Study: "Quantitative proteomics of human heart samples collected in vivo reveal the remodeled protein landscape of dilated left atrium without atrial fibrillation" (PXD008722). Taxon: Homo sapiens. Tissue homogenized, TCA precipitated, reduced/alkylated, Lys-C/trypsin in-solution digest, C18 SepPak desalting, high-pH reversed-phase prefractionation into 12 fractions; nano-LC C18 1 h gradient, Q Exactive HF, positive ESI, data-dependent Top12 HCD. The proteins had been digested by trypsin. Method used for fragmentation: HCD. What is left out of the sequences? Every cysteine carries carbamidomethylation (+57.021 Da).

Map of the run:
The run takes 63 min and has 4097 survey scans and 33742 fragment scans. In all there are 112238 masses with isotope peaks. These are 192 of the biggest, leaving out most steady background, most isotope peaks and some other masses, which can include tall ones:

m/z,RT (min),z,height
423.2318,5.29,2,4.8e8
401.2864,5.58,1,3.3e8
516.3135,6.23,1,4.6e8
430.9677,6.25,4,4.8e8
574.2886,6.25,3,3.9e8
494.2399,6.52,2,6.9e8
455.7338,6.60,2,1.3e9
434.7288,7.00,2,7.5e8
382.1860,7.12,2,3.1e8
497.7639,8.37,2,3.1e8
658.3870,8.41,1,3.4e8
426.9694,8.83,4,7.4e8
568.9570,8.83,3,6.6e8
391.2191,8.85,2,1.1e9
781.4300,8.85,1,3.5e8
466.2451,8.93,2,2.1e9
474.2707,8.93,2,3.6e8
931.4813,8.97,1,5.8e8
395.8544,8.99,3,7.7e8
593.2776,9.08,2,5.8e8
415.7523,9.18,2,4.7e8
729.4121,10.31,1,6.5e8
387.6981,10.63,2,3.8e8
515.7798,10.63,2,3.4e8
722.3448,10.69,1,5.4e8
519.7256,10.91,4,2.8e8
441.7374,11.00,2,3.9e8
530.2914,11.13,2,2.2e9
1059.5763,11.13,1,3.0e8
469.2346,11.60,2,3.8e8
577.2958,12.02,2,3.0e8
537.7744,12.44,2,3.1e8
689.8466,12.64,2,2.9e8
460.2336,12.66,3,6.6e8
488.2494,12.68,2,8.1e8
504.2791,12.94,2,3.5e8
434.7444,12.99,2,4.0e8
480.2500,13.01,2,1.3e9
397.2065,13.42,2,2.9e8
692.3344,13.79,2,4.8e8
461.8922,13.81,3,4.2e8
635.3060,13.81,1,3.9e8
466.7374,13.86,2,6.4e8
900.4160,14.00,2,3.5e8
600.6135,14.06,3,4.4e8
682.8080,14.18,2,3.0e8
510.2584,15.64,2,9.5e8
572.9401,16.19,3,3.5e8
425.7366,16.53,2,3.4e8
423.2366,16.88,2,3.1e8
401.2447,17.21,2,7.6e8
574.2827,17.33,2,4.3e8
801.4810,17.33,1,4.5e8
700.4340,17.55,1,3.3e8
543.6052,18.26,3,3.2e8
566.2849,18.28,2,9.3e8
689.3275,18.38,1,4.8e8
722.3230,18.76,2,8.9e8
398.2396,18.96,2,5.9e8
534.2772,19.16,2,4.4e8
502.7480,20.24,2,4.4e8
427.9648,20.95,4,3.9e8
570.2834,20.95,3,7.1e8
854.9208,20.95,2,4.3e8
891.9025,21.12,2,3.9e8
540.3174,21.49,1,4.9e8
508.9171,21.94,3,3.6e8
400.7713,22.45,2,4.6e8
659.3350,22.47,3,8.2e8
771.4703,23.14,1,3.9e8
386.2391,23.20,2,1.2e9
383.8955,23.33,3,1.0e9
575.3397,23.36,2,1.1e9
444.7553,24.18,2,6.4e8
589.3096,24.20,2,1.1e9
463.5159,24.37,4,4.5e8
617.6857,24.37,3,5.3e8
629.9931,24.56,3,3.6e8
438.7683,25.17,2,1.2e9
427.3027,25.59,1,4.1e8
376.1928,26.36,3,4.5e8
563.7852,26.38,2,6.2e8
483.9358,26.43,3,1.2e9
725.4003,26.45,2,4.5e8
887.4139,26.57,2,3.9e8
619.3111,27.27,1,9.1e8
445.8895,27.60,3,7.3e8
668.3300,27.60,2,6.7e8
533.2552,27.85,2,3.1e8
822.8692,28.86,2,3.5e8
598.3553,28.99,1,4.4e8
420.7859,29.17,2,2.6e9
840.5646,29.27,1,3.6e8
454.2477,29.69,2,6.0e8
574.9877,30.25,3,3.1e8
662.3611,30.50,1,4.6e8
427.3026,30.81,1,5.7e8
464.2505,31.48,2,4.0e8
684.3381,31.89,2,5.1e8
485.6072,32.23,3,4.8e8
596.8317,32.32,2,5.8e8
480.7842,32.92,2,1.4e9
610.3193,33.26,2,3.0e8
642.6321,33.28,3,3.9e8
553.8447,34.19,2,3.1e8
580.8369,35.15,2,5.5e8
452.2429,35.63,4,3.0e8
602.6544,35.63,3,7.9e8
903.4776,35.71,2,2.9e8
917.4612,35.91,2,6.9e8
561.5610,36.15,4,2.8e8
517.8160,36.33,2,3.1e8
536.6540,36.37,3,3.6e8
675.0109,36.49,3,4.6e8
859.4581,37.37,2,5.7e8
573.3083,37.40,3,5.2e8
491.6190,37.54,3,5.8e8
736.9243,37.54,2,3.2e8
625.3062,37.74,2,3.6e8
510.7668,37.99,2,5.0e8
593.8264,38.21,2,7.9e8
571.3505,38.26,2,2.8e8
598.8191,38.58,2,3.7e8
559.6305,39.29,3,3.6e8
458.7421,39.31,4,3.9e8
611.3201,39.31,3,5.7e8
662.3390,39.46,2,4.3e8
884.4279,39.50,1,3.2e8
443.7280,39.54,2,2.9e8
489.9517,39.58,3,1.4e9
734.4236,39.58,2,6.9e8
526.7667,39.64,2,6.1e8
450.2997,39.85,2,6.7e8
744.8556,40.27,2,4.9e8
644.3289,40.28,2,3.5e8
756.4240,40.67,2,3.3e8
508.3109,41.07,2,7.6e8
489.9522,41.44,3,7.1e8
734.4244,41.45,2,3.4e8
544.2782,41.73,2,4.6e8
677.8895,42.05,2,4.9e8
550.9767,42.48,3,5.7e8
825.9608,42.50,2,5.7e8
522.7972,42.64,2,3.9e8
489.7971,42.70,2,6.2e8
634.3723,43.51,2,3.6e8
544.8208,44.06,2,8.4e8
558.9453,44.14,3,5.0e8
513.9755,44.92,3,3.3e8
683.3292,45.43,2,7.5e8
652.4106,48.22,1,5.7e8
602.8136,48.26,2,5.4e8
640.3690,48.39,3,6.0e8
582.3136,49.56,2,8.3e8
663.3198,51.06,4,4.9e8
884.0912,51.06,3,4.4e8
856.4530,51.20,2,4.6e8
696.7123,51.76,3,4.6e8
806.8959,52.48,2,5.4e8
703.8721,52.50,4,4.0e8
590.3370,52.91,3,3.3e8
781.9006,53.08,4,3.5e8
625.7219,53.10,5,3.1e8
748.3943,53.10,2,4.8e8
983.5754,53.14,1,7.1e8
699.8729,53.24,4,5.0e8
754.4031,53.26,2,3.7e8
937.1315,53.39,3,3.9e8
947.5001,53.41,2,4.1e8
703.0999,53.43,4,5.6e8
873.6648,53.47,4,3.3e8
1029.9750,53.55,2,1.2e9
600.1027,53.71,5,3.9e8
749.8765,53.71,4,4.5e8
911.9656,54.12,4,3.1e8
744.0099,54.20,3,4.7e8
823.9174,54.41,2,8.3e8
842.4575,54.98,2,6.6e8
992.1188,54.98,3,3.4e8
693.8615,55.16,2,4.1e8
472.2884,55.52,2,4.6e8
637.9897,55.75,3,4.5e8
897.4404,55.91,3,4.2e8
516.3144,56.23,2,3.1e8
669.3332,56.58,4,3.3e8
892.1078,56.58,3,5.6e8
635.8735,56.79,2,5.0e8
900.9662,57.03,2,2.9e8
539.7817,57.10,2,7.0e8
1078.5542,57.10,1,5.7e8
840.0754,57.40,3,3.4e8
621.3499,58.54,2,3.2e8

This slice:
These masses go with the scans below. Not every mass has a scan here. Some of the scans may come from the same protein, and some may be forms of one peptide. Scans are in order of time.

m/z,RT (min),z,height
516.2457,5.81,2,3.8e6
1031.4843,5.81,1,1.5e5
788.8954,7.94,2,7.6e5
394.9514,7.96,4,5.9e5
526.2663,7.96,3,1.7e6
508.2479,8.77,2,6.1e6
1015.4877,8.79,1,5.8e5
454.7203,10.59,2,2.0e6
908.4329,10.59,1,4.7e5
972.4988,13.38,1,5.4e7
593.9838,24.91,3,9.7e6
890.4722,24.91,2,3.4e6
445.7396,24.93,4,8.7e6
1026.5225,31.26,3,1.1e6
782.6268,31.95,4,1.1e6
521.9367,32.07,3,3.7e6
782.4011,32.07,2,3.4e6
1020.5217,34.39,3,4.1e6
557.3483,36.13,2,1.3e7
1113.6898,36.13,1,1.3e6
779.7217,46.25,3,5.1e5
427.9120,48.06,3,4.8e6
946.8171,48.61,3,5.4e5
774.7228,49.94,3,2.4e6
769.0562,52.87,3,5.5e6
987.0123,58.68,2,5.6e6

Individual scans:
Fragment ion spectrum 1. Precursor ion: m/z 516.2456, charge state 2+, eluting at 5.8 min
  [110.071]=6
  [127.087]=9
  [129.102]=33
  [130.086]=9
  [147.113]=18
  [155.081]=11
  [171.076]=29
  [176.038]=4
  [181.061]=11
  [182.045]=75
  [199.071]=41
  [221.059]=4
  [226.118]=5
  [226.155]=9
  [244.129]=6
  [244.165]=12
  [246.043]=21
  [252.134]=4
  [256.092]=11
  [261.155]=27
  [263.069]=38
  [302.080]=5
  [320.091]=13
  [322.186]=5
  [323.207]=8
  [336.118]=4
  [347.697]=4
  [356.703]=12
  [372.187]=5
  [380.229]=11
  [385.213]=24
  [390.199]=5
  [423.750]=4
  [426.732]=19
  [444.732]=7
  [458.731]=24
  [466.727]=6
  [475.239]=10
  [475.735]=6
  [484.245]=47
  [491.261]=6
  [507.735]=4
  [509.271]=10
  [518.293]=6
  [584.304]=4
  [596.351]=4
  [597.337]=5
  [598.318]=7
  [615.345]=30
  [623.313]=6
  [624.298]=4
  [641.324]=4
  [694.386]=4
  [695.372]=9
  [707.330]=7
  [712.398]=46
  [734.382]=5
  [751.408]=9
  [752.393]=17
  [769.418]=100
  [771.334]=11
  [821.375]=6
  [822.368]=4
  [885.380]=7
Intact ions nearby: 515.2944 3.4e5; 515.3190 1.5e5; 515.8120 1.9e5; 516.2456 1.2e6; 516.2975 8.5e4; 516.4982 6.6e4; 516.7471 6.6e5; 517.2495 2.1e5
Peptide candidates:
#1 DM(+15.99)GPPKENK (99%)
Fragment matches:
ion	m/z
y7	769.418
parent-CH4SO(2+)	484.245
y6	712.398
b2-CH4SO	199.071
b2	263.069
y1-H2O	129.102
y5	615.345
y2	261.155
y7(2+)	385.213
y8(2+)	458.731
y8-CH4SO(2+)	426.732
y1	147.113
y7-NH3	752.393
b3	320.091
y6(2+)	356.703
b7	771.334
b3-CH4SO	256.092
int GPPK	380.229
int GP	155.081
int PK	226.155
y7-H2O	751.408
int GP-CO	127.087
y1-NH3	130.086
y6-NH3	695.372
int PPK	323.207
y5-NH3	598.318
b8	885.380
b7-CH4SO	707.330
y2-NH3	244.129
y4	518.293
b8-CH4SO	821.375
y3-H2O	372.187
y5-H2O	597.337
y3	390.199
b3-H2O	302.080
parent-NH3(2+)	507.735
y6-H2O	694.386
int GPP	252.134
y6-H2O(2+)	347.697

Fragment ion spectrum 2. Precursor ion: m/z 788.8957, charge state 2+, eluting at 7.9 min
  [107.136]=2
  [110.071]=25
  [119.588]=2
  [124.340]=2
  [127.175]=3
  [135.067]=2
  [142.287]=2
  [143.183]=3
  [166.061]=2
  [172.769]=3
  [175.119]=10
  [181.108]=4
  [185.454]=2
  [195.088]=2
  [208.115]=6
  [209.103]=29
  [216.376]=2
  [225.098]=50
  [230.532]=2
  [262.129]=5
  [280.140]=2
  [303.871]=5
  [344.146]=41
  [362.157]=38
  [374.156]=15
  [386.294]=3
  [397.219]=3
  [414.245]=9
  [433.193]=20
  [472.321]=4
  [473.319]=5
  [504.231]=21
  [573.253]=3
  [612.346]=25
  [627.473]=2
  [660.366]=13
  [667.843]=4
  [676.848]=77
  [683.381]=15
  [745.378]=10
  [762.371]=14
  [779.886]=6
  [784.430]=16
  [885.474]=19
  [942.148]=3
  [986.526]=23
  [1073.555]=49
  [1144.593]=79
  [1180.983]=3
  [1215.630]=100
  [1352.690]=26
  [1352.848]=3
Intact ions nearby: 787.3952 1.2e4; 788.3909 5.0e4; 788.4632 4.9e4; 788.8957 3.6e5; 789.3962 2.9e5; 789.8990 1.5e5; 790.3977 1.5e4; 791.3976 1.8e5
Peptide candidates:
#1 SHHAASTTTAPTPAAR (99%)
Fragment matches:
ion	m/z
y13	1215.630
y12	1144.593
y14(2+)	676.848
b2	225.098
y11	1073.555
b3-H2O	344.146
b3	362.157
int HA	209.103
y14	1352.690
y6	612.346
imm. H	110.071
y10	986.526
b5	504.231
b4	433.193
y9	885.474
y8	784.430
y7	683.381
y1	175.119
y15(2+)	745.378
y4	414.245
parent-H2O(2+)	779.886
y14-H2O(2+)	667.843
int HA-CO	181.108
b6-H2O	573.253
y4-NH3	397.219
int HAA	280.140

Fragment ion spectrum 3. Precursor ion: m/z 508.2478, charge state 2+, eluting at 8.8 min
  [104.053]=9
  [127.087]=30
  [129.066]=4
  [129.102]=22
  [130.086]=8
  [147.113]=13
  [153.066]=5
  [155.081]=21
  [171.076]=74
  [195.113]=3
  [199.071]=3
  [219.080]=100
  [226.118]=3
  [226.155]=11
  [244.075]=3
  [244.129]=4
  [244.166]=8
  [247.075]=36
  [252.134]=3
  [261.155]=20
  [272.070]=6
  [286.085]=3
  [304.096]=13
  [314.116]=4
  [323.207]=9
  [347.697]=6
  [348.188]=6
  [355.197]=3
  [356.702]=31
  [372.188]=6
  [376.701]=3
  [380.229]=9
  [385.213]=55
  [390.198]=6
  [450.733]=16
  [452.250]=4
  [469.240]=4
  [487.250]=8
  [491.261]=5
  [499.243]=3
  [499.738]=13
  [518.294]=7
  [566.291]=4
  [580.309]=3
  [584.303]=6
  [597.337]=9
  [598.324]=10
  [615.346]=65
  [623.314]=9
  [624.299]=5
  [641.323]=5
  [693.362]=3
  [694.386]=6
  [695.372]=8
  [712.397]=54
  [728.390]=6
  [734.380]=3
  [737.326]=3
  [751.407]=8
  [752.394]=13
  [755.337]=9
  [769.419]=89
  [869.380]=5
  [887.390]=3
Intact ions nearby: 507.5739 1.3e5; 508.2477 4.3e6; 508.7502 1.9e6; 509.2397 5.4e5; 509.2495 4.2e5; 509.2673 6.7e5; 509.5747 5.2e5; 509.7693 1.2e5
Against scan 1, this peptide measures about 16.00 Da lighter. The peaks in common include scan 1's y2, y3, y4, y5, y6, y6(2+), y7 and y7(2+). Moved by the same mass, divided by the ion's charge: scan 1's b2 to 247.075, b3 to 304.096, b7 to 755.337, b8 to 869.380, y8(2+) to 450.733.
Peptide candidates:
#1 DMGPPKENK (99%)
Fragment matches:
ion	m/z
a2	219.080
y7	769.419
y5	615.346
y7(2+)	385.213
y6	712.397
b2	247.075
y6(2+)	356.702
int GP-CO	127.087
y1-H2O	129.102
int GP	155.081
y2	261.155
y8(2+)	450.733
b3	304.096
parent-NH3(2+)	499.738
y7-NH3	752.394
y1	147.113
int PK	226.155
y5-NH3	598.324
b7	755.337
int PPK	323.207
y5-H2O	597.337
imm. M	104.053
int GPPK	380.229
y1-NH3	130.086
y7-H2O	751.407
y6-NH3	695.372
y4	518.294
y3	390.198
y6-H2O	694.386
y6-NH3(2+)	348.188
y6-H2O(2+)	347.697
y3-H2O	372.188
b8	869.380
int PPKE	452.250
int PKEN	469.240
y2-NH3	244.129
int PPKEN	566.291
b7-H2O	737.326
int PP	195.113
int GPP	252.134
y7-NH3(2+)	376.701
int PKE	355.197
parent-H2O(2+)	499.243
b3-H2O	286.085

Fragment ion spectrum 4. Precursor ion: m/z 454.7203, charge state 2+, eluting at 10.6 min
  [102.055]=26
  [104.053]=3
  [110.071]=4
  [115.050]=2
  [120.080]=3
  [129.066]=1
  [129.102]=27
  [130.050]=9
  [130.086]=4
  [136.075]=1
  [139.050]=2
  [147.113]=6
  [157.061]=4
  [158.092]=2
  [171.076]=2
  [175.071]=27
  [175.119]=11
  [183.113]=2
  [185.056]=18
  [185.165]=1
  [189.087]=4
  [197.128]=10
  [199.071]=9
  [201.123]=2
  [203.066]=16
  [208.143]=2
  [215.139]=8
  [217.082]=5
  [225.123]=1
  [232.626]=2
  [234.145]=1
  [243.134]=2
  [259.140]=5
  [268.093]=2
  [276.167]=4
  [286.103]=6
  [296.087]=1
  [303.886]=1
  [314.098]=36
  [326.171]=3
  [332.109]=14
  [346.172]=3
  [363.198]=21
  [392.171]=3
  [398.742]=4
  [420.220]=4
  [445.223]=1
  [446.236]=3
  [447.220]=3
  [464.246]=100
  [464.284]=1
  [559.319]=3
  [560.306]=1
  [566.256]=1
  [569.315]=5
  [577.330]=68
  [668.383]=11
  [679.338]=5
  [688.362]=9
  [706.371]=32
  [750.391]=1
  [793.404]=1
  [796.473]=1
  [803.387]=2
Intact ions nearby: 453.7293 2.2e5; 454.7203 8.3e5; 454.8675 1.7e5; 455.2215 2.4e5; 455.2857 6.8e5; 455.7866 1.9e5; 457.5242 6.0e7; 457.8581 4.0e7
Peptide candidates:
#1 DSEITSTR (99%)
Fragment matches:
ion	m/z
y4	464.246
y5	577.330
b3-H2O	314.098
y6	706.371
a2	175.071
imm. E	102.055
y3	363.198
b2-H2O	185.056
b2	203.066
b3	332.109
y1	175.119
int IT-H2O	197.128
int SE-H2O	199.071
y6-H2O	688.362
int IT	215.139
int SE	217.082
y2-NH3	259.140
int TS	189.087
y2	276.167
y3-NH3	346.172
y5-H2O	559.319
y4-NH3	447.220
y4-H2O	446.236
y1-NH3	158.092
y4(2+)	232.626
int TS-H2O	171.076
int EI	243.134
y5-NH3	560.306
int EI-H2O	225.123
y7	793.404

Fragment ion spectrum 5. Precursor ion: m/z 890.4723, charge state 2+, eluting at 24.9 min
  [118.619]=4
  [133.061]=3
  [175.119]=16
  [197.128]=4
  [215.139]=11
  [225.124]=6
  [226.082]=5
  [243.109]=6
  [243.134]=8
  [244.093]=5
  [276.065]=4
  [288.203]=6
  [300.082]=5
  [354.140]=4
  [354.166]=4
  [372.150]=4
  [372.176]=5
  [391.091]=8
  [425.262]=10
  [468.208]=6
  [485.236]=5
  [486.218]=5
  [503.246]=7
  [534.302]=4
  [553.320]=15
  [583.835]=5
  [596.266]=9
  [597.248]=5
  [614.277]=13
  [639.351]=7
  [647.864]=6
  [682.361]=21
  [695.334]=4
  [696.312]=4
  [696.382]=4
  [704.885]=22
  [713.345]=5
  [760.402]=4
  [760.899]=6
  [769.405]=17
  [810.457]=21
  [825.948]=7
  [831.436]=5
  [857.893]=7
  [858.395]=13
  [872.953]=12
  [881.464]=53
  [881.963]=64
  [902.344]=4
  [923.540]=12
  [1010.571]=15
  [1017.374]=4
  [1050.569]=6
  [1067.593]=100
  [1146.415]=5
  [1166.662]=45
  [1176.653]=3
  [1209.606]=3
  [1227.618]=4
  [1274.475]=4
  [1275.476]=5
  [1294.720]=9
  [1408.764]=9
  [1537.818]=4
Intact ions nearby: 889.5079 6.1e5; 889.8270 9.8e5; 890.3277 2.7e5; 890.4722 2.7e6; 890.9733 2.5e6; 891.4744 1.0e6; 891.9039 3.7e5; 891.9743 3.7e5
Peptide candidates:
#1 ELENQVGSLKEQHLR (99%)
Fragment matches:
ion	m/z
y9	1067.593
parent-NH3(2+)	881.963
parent-H2O(2+)	881.464
y10	1166.662
y12(2+)	704.885
y6	810.457
y5	682.361
y13(2+)	769.405
y1	175.119
y8	1010.571
y4	553.320
b5	614.277
y7	923.540
a2	215.139
y3	425.262
y11	1294.720
y12	1408.764
b5-H2O	596.266
b2	243.134
y11-NH3(2+)	639.351
y14(2+)	825.948
y2	288.203
int NQ	243.109
y11(2+)	647.864
y9-NH3	1050.569
b2-H2O	225.124
y13-NH3(2+)	760.899
b4-H2O	468.208
b6	713.345
y10(2+)	583.835
b4	486.218
int EN	244.093
int EN-H2O	226.082
b3	372.176
b5-NH3	597.248
int LENQ	485.236
b6-H2O	695.334
int ENQ	372.150
b3-H2O	354.166
b11	1227.618
y13-H2O(2+)	760.402
y9(2+)	534.302
int ENQ-H2O	354.140
y13	1537.818
b11-H2O	1209.606

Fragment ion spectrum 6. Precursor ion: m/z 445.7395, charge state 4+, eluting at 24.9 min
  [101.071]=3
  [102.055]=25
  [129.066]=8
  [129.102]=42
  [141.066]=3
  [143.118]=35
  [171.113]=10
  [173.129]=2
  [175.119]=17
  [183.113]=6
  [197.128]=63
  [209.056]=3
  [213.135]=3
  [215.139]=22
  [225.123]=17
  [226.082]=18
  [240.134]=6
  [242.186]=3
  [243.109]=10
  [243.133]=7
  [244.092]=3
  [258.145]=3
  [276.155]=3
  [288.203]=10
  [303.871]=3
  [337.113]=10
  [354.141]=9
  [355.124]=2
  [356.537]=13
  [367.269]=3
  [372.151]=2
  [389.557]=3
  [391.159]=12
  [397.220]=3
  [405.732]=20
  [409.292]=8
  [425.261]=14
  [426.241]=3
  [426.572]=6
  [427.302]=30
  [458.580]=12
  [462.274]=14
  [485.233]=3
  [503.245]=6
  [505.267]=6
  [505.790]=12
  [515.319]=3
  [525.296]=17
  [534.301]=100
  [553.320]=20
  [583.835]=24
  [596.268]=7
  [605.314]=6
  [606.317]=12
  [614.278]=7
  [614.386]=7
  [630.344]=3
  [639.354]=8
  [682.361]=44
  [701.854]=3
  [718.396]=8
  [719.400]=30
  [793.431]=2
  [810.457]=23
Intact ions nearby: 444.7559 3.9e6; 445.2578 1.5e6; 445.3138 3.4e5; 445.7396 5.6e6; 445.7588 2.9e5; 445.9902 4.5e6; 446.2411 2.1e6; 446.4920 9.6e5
Same neutral mass as scan 5, at another charge and at about the same time. Shared peaks include that scan's y1, y2, y3, y4, y5, y6, y9(2+) and y10(2+).
Peptide candidates:
#1 ELENQVGSLKEQHLR (99%)
Fragment matches:
ion	m/z
y9(2+)	534.301
y5	682.361
a1	102.055
y10(2+)	583.835
y6	810.457
a2	215.139
y4	553.320
y6(2+)	405.732
int EN-H2O	226.082
y9-H2O(2+)	525.296
y1	175.119
b2-H2O	225.123
y7(2+)	462.274
y3	425.261
y9(3+)	356.537
y8(2+)	505.790
int NQ	243.109
y2	288.203
int ENQ-H2O	354.141
y11-NH3(2+)	639.354
b5	614.278
b5-H2O	596.268
b2	243.133
int KE-H2O	240.134
b11-H2O(2+)	605.314
int LENQ	485.233
imm. Q	101.071
int LK	242.186
int EN	244.092
y10(3+)	389.557
y6-NH3(2+)	397.220
y3(2+)	213.135
int KE	258.145
int ENQ	372.151
y6-NH3	793.431

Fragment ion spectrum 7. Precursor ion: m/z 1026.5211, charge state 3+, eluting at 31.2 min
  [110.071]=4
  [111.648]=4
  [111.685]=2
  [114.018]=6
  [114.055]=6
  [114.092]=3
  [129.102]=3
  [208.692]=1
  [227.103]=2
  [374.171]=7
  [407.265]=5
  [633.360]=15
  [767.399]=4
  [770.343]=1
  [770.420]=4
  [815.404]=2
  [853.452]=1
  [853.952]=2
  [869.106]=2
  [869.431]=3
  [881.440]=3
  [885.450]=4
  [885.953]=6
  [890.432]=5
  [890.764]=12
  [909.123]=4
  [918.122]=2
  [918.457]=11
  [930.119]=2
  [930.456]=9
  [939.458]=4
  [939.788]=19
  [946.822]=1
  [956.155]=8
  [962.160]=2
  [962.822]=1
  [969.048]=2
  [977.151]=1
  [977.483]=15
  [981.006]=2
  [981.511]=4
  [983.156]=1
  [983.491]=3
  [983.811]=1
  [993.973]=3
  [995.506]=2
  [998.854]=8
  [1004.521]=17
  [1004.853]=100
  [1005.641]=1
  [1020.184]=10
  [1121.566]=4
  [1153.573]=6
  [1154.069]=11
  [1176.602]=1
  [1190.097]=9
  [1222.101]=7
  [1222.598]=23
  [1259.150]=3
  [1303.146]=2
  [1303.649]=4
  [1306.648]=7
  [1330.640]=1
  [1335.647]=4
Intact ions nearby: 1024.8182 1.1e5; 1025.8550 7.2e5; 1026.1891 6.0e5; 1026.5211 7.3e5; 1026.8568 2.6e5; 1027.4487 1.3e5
Peptide candidates:
#1 GASQAGAPQGRVPEARPNSM(+15.99)VVEHPEFLK with an M+2 precursor (55%)
Fragment matches:
ion	m/z
parent-CH4SO(3+) 13C	1004.853
b24(2+) 13C	1222.598
parent-CH4SO(3+)	1004.521
y5	633.360
b23(2+) 13C	1154.069
parent-NH3(3+)	1020.184
b24(2+)	1222.101
b14	1306.648
b23(2+)	1153.573
y15(2+) 13C	885.953
y3	407.265
imm. H	110.071
y15(2+)	885.450
y8-NH3	981.511
b16(2+)	767.399
y6	770.420
y1-H2O	129.102
y15-CH4SO(2+) 13C	853.952
y15-CH4SO(2+)	853.452

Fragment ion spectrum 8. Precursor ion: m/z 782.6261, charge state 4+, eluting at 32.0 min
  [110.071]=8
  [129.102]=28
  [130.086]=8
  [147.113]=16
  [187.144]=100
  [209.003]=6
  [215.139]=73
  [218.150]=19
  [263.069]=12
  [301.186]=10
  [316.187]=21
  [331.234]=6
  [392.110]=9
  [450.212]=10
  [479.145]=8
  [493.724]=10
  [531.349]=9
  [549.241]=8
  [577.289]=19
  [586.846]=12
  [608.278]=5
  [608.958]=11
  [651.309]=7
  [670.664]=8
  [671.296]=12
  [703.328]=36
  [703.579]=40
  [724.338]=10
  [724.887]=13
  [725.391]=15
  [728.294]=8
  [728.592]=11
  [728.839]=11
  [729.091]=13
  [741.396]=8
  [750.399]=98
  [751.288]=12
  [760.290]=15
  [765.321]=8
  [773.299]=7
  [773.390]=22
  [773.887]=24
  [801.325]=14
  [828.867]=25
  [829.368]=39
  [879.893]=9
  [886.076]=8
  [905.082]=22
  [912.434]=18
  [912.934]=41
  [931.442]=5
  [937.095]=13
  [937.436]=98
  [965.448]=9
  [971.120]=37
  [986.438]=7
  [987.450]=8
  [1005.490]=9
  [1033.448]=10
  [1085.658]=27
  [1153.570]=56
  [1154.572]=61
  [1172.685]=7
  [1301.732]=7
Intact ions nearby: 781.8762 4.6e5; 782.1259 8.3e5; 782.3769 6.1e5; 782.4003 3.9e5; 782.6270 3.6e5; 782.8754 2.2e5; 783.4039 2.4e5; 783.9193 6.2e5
Peptide candidates:
#1 DM(+15.99)ESPTKLDVTLAKDMQPSMESDMALVK with an M+1 precursor (60%)
Fragment matches:
ion	m/z
y1-H2O	129.102
b14(2+) 13C	773.887
b14(2+)	773.390
y1	147.113
b2	263.069
b9	1033.448
b3	392.110
y1-NH3	130.086
b4	479.145
b11-H2O(2+)	608.278

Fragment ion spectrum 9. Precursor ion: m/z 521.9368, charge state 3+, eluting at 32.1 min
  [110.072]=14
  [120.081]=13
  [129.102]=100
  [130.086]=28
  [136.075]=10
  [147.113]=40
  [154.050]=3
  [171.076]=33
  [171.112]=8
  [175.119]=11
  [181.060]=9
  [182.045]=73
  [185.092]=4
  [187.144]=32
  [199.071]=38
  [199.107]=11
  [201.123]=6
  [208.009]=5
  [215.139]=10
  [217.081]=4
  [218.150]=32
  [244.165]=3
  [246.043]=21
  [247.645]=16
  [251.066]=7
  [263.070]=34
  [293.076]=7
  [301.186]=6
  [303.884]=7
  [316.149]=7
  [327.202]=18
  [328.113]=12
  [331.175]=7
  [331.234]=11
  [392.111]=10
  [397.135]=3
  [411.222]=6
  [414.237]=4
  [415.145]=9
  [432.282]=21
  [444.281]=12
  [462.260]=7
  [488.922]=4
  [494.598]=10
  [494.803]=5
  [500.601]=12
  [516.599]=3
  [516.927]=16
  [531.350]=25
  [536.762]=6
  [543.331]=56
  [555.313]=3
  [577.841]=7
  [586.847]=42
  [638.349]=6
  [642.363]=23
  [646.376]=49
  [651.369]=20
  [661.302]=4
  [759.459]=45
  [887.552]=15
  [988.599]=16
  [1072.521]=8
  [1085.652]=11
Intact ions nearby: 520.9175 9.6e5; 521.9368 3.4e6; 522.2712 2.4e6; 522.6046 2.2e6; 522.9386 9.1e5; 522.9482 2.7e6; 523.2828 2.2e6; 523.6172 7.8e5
Peptide candidates:
#1 DM(+15.99)ESPTKLDVTLAK (99%)
Fragment matches:
ion	m/z
y1-H2O	129.102
y10(2+)	543.331
y6	646.376
y7	759.459
y11(2+)	586.847
y1	147.113
b2-CH4SO	199.071
b2	263.070
y2	218.150
int TL-CO	187.144
y1-NH3	130.086
y5	531.350
y12-H2O(2+)	642.363
y4	432.282
y12(2+)	651.369
int PTK	327.202
y9	988.599
y8	887.552
parent-CH4SO(3+)	500.601
y8(2+)	444.281
b3-CH4SO	328.113
y3	331.234
int PT	199.107
y10	1085.652
b3	392.111
int TL	215.139
b4-CH4SO	415.145
int PT-CO	171.112
y11-H2O(2+)	577.841
int DVT	316.149
y2-NH3	201.123
y9(2+)	494.803
int SPTK	414.237
int SP	185.092
int ES	217.081
int PTKLD	555.313

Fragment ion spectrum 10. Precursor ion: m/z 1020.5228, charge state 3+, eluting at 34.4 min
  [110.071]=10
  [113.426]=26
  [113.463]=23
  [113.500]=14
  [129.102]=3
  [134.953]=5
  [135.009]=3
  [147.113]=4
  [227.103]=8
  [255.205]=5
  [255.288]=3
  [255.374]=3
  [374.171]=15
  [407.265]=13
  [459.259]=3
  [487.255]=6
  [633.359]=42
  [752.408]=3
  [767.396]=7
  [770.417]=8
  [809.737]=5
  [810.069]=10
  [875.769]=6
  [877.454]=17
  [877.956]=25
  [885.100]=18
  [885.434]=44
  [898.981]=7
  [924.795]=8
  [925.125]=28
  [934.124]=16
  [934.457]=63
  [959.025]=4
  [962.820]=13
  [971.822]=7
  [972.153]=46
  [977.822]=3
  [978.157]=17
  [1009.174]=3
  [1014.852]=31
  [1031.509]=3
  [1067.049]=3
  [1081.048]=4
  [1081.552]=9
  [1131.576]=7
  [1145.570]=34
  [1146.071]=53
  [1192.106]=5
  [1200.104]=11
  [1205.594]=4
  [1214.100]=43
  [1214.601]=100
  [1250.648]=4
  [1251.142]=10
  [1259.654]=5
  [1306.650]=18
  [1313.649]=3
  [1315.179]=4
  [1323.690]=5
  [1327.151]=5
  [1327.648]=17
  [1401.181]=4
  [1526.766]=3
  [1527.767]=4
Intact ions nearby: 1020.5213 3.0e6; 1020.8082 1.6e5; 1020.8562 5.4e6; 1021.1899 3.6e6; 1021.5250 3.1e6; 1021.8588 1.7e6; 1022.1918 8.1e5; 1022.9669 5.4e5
Peptide candidates:
#1 GASQAGAPQGRVPEARPNSMVVEHPEFLK (90%)
Fragment matches:
ion	m/z
b24(2+) 13C	1214.601
b23(2+) 13C	1146.071
b24(2+)	1214.100
y5	633.359
b23(2+)	1145.570
parent-NH3(3+)	1014.852
y15(2+) 13C	877.956
b14	1306.650
y15(2+)	877.454
int PEF	374.171
y3	407.265
imm. H	110.071
y22-NH3(2+) 13C	1251.142
b22(2+) 13C	1081.552
y6	770.417
b16(2+)	767.396
int PEFL	487.255
b26(2+)	1327.151
b22(2+)	1081.048
y1	147.113
y22-NH3(2+)	1250.648
b24-NH3(2+)	1205.594
y13 13C	1527.767
y6-H2O	752.408
b21(2+)	1031.509
y13	1526.766
y1-H2O	129.102

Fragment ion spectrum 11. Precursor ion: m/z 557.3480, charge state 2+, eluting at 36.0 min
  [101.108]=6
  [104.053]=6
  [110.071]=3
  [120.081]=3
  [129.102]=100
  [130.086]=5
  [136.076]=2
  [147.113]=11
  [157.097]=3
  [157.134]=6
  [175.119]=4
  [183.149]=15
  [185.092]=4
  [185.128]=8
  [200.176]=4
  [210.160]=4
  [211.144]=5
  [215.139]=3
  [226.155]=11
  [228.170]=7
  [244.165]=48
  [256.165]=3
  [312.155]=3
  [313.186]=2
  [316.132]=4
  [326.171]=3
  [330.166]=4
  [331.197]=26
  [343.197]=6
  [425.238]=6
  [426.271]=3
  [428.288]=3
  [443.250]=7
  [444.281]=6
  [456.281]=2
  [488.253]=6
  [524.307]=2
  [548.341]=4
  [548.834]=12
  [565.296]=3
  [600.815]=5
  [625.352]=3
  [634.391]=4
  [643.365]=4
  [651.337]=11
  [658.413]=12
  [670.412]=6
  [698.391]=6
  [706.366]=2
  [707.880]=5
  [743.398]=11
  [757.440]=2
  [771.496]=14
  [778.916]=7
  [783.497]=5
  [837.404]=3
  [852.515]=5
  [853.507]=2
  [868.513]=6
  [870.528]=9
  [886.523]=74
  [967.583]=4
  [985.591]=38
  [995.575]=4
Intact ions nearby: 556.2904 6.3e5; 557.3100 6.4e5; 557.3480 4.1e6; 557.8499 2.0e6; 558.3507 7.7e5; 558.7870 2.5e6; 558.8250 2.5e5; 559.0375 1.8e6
Peptide candidates:
#1 KVDLTLLSPK (99%)
Fragment matches:
ion	m/z
y1-H2O	129.102
y8	886.523
y2	244.165
y9	985.591
y3	331.197
y7	771.496
parent-NH3(2+)	548.834
y6	658.413
y1	147.113
y2-H2O	226.155
b8	870.528
int DLTL	443.250
b2	228.170
b6	670.412
a1	101.108
y4	444.281
y8-H2O	868.513
b3	343.197
b2-NH3	211.144
b7	783.497
b8-H2O	852.515
y1-NH3	130.086
parent-H2O(2+)	548.341
b2-H2O	210.160
int DLT	330.166
int SP	185.092
b9	967.583
a2	200.176
b3-NH3	326.171
int SP-CO	157.097
a4	428.288
y4-H2O	426.271
int DLT-H2O	312.155
int LT	215.139
b8-NH3	853.507
y3-H2O	313.186
b4	456.281

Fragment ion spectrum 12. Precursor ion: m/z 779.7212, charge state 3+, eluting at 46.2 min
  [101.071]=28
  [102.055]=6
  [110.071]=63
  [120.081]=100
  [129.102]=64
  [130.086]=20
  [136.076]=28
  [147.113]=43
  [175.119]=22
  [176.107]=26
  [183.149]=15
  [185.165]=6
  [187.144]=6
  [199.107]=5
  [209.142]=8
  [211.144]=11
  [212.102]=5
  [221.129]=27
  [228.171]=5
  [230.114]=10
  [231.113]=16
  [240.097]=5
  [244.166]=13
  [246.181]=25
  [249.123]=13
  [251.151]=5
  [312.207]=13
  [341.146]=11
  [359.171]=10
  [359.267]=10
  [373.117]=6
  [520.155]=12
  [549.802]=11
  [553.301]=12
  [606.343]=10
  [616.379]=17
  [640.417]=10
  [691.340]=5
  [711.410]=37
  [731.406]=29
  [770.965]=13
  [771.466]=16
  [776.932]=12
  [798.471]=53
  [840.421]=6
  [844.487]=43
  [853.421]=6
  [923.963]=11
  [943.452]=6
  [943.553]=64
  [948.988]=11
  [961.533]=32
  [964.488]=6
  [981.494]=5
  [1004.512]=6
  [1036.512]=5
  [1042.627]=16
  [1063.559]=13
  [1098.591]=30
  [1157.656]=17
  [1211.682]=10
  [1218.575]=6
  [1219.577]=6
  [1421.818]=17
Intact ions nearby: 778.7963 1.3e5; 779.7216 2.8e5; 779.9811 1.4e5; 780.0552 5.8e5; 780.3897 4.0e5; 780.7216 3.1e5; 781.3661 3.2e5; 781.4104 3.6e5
Peptide candidates:
#1 FTQNM(+15.99)M(+15.99)MPIIHYPNEVIVK (85%)
#2 FTQNMM(+15.99)M(+15.99)PIIHYPNEVIVK (5%)
#3 FTQNM(+15.99)MM(+15.99)PIIHYPNEVIVK (5%)
Too few site-determining ions to place the modification firmly.
Fragment matches (best match):
ion	m/z
imm. F	120.081
y1-H2O	129.102
imm. H	110.071
y7	798.471
y1	147.113
y12(2+)	711.410
y8	961.533
y9	1098.591
imm. Y	136.076
imm. Q	101.071
a2	221.129
y2	246.181
y1-NH3	130.086
y12	1421.818
b2-H2O	231.113
int PI-CO	183.149
b2	249.123
int PNEVI	553.301
y13(2+)	776.932
y15(2+)	923.963
int PNE	341.146
int PI	211.144
y9(2+)	549.802
y3	359.267
b3-H2O	359.171
y10	1211.682
int TQ	230.114
y10(2+)	606.343
imm. E	102.055
y17-NH3(2+)	1036.512
y2-H2O	228.171
int PN	212.102
int IH	251.151

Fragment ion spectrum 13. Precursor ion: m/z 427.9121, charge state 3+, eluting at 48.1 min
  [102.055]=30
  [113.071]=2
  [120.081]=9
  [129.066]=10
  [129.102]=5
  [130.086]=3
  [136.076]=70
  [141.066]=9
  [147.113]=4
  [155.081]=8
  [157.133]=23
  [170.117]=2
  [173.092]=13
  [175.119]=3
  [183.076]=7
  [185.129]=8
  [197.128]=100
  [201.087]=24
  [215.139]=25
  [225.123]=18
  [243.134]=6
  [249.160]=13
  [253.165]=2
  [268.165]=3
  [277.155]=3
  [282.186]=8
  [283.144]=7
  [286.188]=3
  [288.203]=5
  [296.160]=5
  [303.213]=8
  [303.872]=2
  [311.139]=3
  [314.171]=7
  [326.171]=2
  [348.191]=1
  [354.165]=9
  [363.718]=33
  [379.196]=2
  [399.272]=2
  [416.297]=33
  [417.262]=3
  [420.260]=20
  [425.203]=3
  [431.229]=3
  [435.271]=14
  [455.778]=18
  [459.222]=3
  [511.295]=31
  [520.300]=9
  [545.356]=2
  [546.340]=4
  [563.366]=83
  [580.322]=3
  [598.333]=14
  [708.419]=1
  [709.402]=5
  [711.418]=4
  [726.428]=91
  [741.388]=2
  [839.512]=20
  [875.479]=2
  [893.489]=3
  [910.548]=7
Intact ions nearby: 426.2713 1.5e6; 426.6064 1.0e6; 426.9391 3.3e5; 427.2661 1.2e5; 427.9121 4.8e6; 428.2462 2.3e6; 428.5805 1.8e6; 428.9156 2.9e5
Peptide candidates:
#1 ELEALYFLRK (99%)
Fragment matches:
ion	m/z
y5	726.428
y4	563.366
imm. Y	136.076
y5(2+)	363.718
y3	416.297
y8-H2O(2+)	511.295
a1	102.055
a2	215.139
int EA	201.087
int AL-CO	157.133
y6	839.512
y6(2+)	420.260
y7(2+)	455.778
b2-H2O	225.123
int EA-CO	173.092
int LY-CO	249.160
b3-H2O	354.165
y8(2+)	520.300
imm. F	120.081
y4(2+)	282.186
int AL	185.129
y2	303.213
int LEA	314.171
int EA-H2O	183.076
int YF-CO	283.144
y7	910.548
b2	243.134
y1-H2O	129.102
int LEA-H2O	296.160
y5-NH3	709.402
y1	147.113
y4-NH3	546.340
int YFLR	580.322
y2-NH3	286.188
int YF	311.139
int FLR	417.262
int LY	277.155
b4-H2O	425.203
y1-NH3	130.086
y3-NH3	399.272
y4-H2O	545.356
int ALY	348.191

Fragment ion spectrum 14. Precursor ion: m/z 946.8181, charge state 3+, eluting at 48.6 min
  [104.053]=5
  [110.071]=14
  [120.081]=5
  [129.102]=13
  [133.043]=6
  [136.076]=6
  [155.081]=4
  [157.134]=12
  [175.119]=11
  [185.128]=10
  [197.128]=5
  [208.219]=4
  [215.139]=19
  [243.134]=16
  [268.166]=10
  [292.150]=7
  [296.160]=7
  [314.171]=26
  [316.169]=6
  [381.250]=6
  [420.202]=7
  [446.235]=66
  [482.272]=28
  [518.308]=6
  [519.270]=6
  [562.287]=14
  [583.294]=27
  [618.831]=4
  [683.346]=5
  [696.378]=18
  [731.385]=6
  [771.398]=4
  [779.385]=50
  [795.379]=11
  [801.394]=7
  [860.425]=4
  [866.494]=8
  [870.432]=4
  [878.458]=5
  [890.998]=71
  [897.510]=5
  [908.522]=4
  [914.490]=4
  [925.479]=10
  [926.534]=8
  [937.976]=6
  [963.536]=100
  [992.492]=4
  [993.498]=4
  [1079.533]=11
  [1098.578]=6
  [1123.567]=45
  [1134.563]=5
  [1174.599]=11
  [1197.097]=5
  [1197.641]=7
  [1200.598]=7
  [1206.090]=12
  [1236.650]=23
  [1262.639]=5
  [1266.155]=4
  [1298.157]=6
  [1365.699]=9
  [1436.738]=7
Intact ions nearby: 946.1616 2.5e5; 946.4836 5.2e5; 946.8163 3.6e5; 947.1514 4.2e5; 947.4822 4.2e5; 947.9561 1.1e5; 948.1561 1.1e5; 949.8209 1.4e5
Peptide candidates:
#1 ELALGSNKLGDVGM(+15.99)AELCPGLLHPSSR with an M+1 precursor (99%)
Fragment matches:
ion	m/z
y9	963.536
y4	446.235
y10	1123.567
y9(2+)	482.272
y5	583.294
b3	314.171
y11	1236.650
a2	215.139
y6	696.378
b2	243.134
imm. H	110.071
y10(2+)	562.287
int LA-CO	157.134
y23(2+)	1206.090
y1	175.119
int LA	185.128
int PGL	268.166
y12	1365.699
b9	926.534
b12	1197.641
b3-H2O	296.160
y13	1436.738
y5(2+)	292.150
b16(2+)	801.394
b11	1098.578
y25(2+)	1298.157
imm. C(cam)	133.043
int PGLLH	518.308
int PGLL	381.250
y23-H2O(2+)	1197.097
imm. M	104.053
y24(2+)	1262.639
y12(2+)	683.346
y25-CH4SO(2+)	1266.155
y16(2+)	870.432
int PG	155.081
y11(2+)	618.831
b9-H2O	908.522

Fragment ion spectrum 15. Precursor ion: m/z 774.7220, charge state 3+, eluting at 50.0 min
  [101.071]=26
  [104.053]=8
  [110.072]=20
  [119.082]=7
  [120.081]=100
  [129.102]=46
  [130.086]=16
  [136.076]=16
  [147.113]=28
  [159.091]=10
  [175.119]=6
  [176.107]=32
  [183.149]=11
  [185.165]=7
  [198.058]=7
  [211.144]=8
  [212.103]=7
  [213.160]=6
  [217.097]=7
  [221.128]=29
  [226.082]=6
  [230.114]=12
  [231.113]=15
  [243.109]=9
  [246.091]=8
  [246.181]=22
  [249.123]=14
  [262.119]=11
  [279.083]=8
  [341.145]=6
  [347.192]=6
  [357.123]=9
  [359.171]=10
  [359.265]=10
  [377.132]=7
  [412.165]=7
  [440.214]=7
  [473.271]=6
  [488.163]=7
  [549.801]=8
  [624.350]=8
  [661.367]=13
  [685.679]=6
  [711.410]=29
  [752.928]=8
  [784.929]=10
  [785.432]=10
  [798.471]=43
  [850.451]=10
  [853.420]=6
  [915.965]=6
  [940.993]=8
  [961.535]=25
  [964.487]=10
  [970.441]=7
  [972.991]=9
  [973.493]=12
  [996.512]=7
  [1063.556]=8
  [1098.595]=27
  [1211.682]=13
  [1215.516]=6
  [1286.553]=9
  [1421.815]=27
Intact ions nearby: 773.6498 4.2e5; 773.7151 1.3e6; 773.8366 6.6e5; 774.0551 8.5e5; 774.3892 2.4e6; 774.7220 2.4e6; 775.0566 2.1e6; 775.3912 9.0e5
Peptide candidates:
#1 FTQNMMM(+15.99)PIIHYPNEVIVK with an M+1 precursor (90%)
#2 FTQNMM(+15.99)MPIIHYPNEVIVK with an M+1 precursor (5%)
Too few site-determining ions to place the modification firmly.
Fragment matches (best match):
ion	m/z
imm. F	120.081
y1-H2O	129.102
y7	798.471
y12(2+)	711.410
a2	221.128
y1	147.113
y9	1098.595
y12	1421.815
imm. Q	101.071
y8	961.535
y2	246.181
imm. H	110.072
y1-NH3	130.086
imm. Y	136.076
b2-H2O	231.113
b2	249.123
y10	1211.682
y16(2+) 13C	973.493
int TQ	230.114
int PI-CO	183.149
y16-NH3(2+)	964.487
y13(2+) 13C	785.432
y14(2+)	850.451
b3-H2O	359.171
y13(2+)	784.929
y3	359.265
int QN	243.109
y16(2+)	972.991
int PIIHY	624.350
int PI	211.144
y9(2+)	549.801
imm. M	104.053
y16-CH4SO(2+)	940.993
int NM	246.091
y13-CH4SO(2+)	752.928
int MM(+15.99)	279.083
int VI-CO	185.165
int PNEV	440.214
int NMM	377.132
int PN	212.103
int VI	213.160
y15(2+)	915.965
int PNE	341.145

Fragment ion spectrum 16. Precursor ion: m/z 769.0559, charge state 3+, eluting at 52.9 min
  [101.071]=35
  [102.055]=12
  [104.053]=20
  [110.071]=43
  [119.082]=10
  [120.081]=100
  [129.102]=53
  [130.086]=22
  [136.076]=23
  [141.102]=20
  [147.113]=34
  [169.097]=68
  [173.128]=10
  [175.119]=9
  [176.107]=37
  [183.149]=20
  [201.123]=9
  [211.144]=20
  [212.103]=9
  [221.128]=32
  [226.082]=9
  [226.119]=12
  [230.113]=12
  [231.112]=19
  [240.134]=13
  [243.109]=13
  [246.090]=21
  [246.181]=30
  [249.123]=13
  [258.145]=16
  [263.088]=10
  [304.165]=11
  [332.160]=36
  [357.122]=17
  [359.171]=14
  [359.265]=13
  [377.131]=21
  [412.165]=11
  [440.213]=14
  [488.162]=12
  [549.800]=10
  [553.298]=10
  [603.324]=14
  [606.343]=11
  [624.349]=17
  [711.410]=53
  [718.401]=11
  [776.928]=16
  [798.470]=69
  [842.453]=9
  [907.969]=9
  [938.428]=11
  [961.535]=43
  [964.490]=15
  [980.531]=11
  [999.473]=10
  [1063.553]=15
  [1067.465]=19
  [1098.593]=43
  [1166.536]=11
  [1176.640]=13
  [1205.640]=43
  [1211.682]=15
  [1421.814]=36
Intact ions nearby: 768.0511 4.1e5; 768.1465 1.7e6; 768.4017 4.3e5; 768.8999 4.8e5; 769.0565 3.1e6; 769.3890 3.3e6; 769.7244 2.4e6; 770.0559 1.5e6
Relative to scan 12, this peptide measures about 32.00 Da lighter. Shared peaks include scan 12's y8, y9, y9(2+), y10, y10(2+), y12, y12(2+) and y13(2+). Shifted by that mass, divided by the ion's charge: that scan's y15(2+) to 907.969.
Peptide candidates:
#1 FTQNMMMPIIHYPNEVIVK (99%)
Fragment matches:
ion	m/z
imm. F	120.081
y7	798.470
y1-H2O	129.102
y12(2+)	711.410
y8	961.535
imm. H	110.071
y9	1098.593
y12	1421.814
imm. Q	101.071
y1	147.113
a2	221.128
y2	246.181
imm. Y	136.076
y1-NH3	130.086
int NMM	377.131
int NM	246.090
imm. M	104.053
int PI-CO	183.149
int PI	211.144
b2-H2O	231.112
int PIIHY	624.349
y13(2+)	776.928
y10	1211.682
int PNEV	440.213
b3-H2O	359.171
int QN	243.109
b2	249.123
y3	359.265
int TQ	230.113
imm. E	102.055
y10(2+)	606.343
y9(2+)	549.800
int PNEVI	553.298
int MM	263.088
y14(2+)	842.453
y15(2+)	907.969
int PN	212.103

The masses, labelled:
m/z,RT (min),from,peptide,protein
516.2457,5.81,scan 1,DM(+15.99)GPPKENK,MAP4
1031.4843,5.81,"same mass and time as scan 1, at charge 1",DM(+15.99)GPPKENK,MAP4
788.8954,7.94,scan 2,SHHAASTTTAPTPAAR,HUWE1
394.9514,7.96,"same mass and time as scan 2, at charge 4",SHHAASTTTAPTPAAR,HUWE1
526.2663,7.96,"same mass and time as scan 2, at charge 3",SHHAASTTTAPTPAAR,HUWE1
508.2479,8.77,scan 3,DMGPPKENK,MAP4
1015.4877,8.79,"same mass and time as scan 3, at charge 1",DMGPPKENK,MAP4
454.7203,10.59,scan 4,DSEITSTR,SLMAP
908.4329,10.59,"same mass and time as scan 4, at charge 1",DSEITSTR,SLMAP
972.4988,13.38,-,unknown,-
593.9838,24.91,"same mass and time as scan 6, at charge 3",ELENQVGSLKEQHLR,SLMAP
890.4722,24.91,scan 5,ELENQVGSLKEQHLR,SLMAP
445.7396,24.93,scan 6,ELENQVGSLKEQHLR,SLMAP
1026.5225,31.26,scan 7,GASQAGAPQGRVPEARPNSM(+15.99)VVEHPEFLK with an M+2 precursor (uncertain),"GSN, if the peptide is right"
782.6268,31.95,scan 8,DM(+15.99)ESPTKLDVTLAKDMQPSMESDMALVK with an M+1 precursor (uncertain),"MAP4, if the peptide is right"
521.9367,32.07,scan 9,DM(+15.99)ESPTKLDVTLAK,MAP4
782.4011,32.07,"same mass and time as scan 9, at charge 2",DM(+15.99)ESPTKLDVTLAK,MAP4
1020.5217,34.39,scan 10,GASQAGAPQGRVPEARPNSMVVEHPEFLK,GSN
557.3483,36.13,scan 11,KVDLTLLSPK,a variant or close relative of MAP4
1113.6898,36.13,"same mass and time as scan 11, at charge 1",KVDLTLLSPK,a variant or close relative of MAP4
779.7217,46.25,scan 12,FTQNM(+15.99)M(+15.99)MPIIHYPNEVIVK (site uncertain),RTN4IP1
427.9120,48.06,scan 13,ELEALYFLRK,ETFRF1
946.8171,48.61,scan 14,ELALGSNKLGDVGM(+15.99)AELCPGLLHPSSR with an M+1 precursor,RNH1
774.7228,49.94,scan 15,FTQNMMM(+15.99)PIIHYPNEVIVK with an M+1 precursor (site uncertain),RTN4IP1
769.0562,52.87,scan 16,FTQNMMMPIIHYPNEVIVK,RTN4IP1
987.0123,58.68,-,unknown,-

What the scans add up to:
- Scans 1, 3, 9 and 11: 3 peptides of Microtubule-associated protein 4 (MAP4, P27816) or of its close relatives. Scan 8 may belong here too.
- Scans 4, 5 and 6: 2 peptides of Sarcolemmal membrane-associated protein (SLMAP, Q14BN4). These scans cover residues 567-574 and 717-731 of its 828 residues.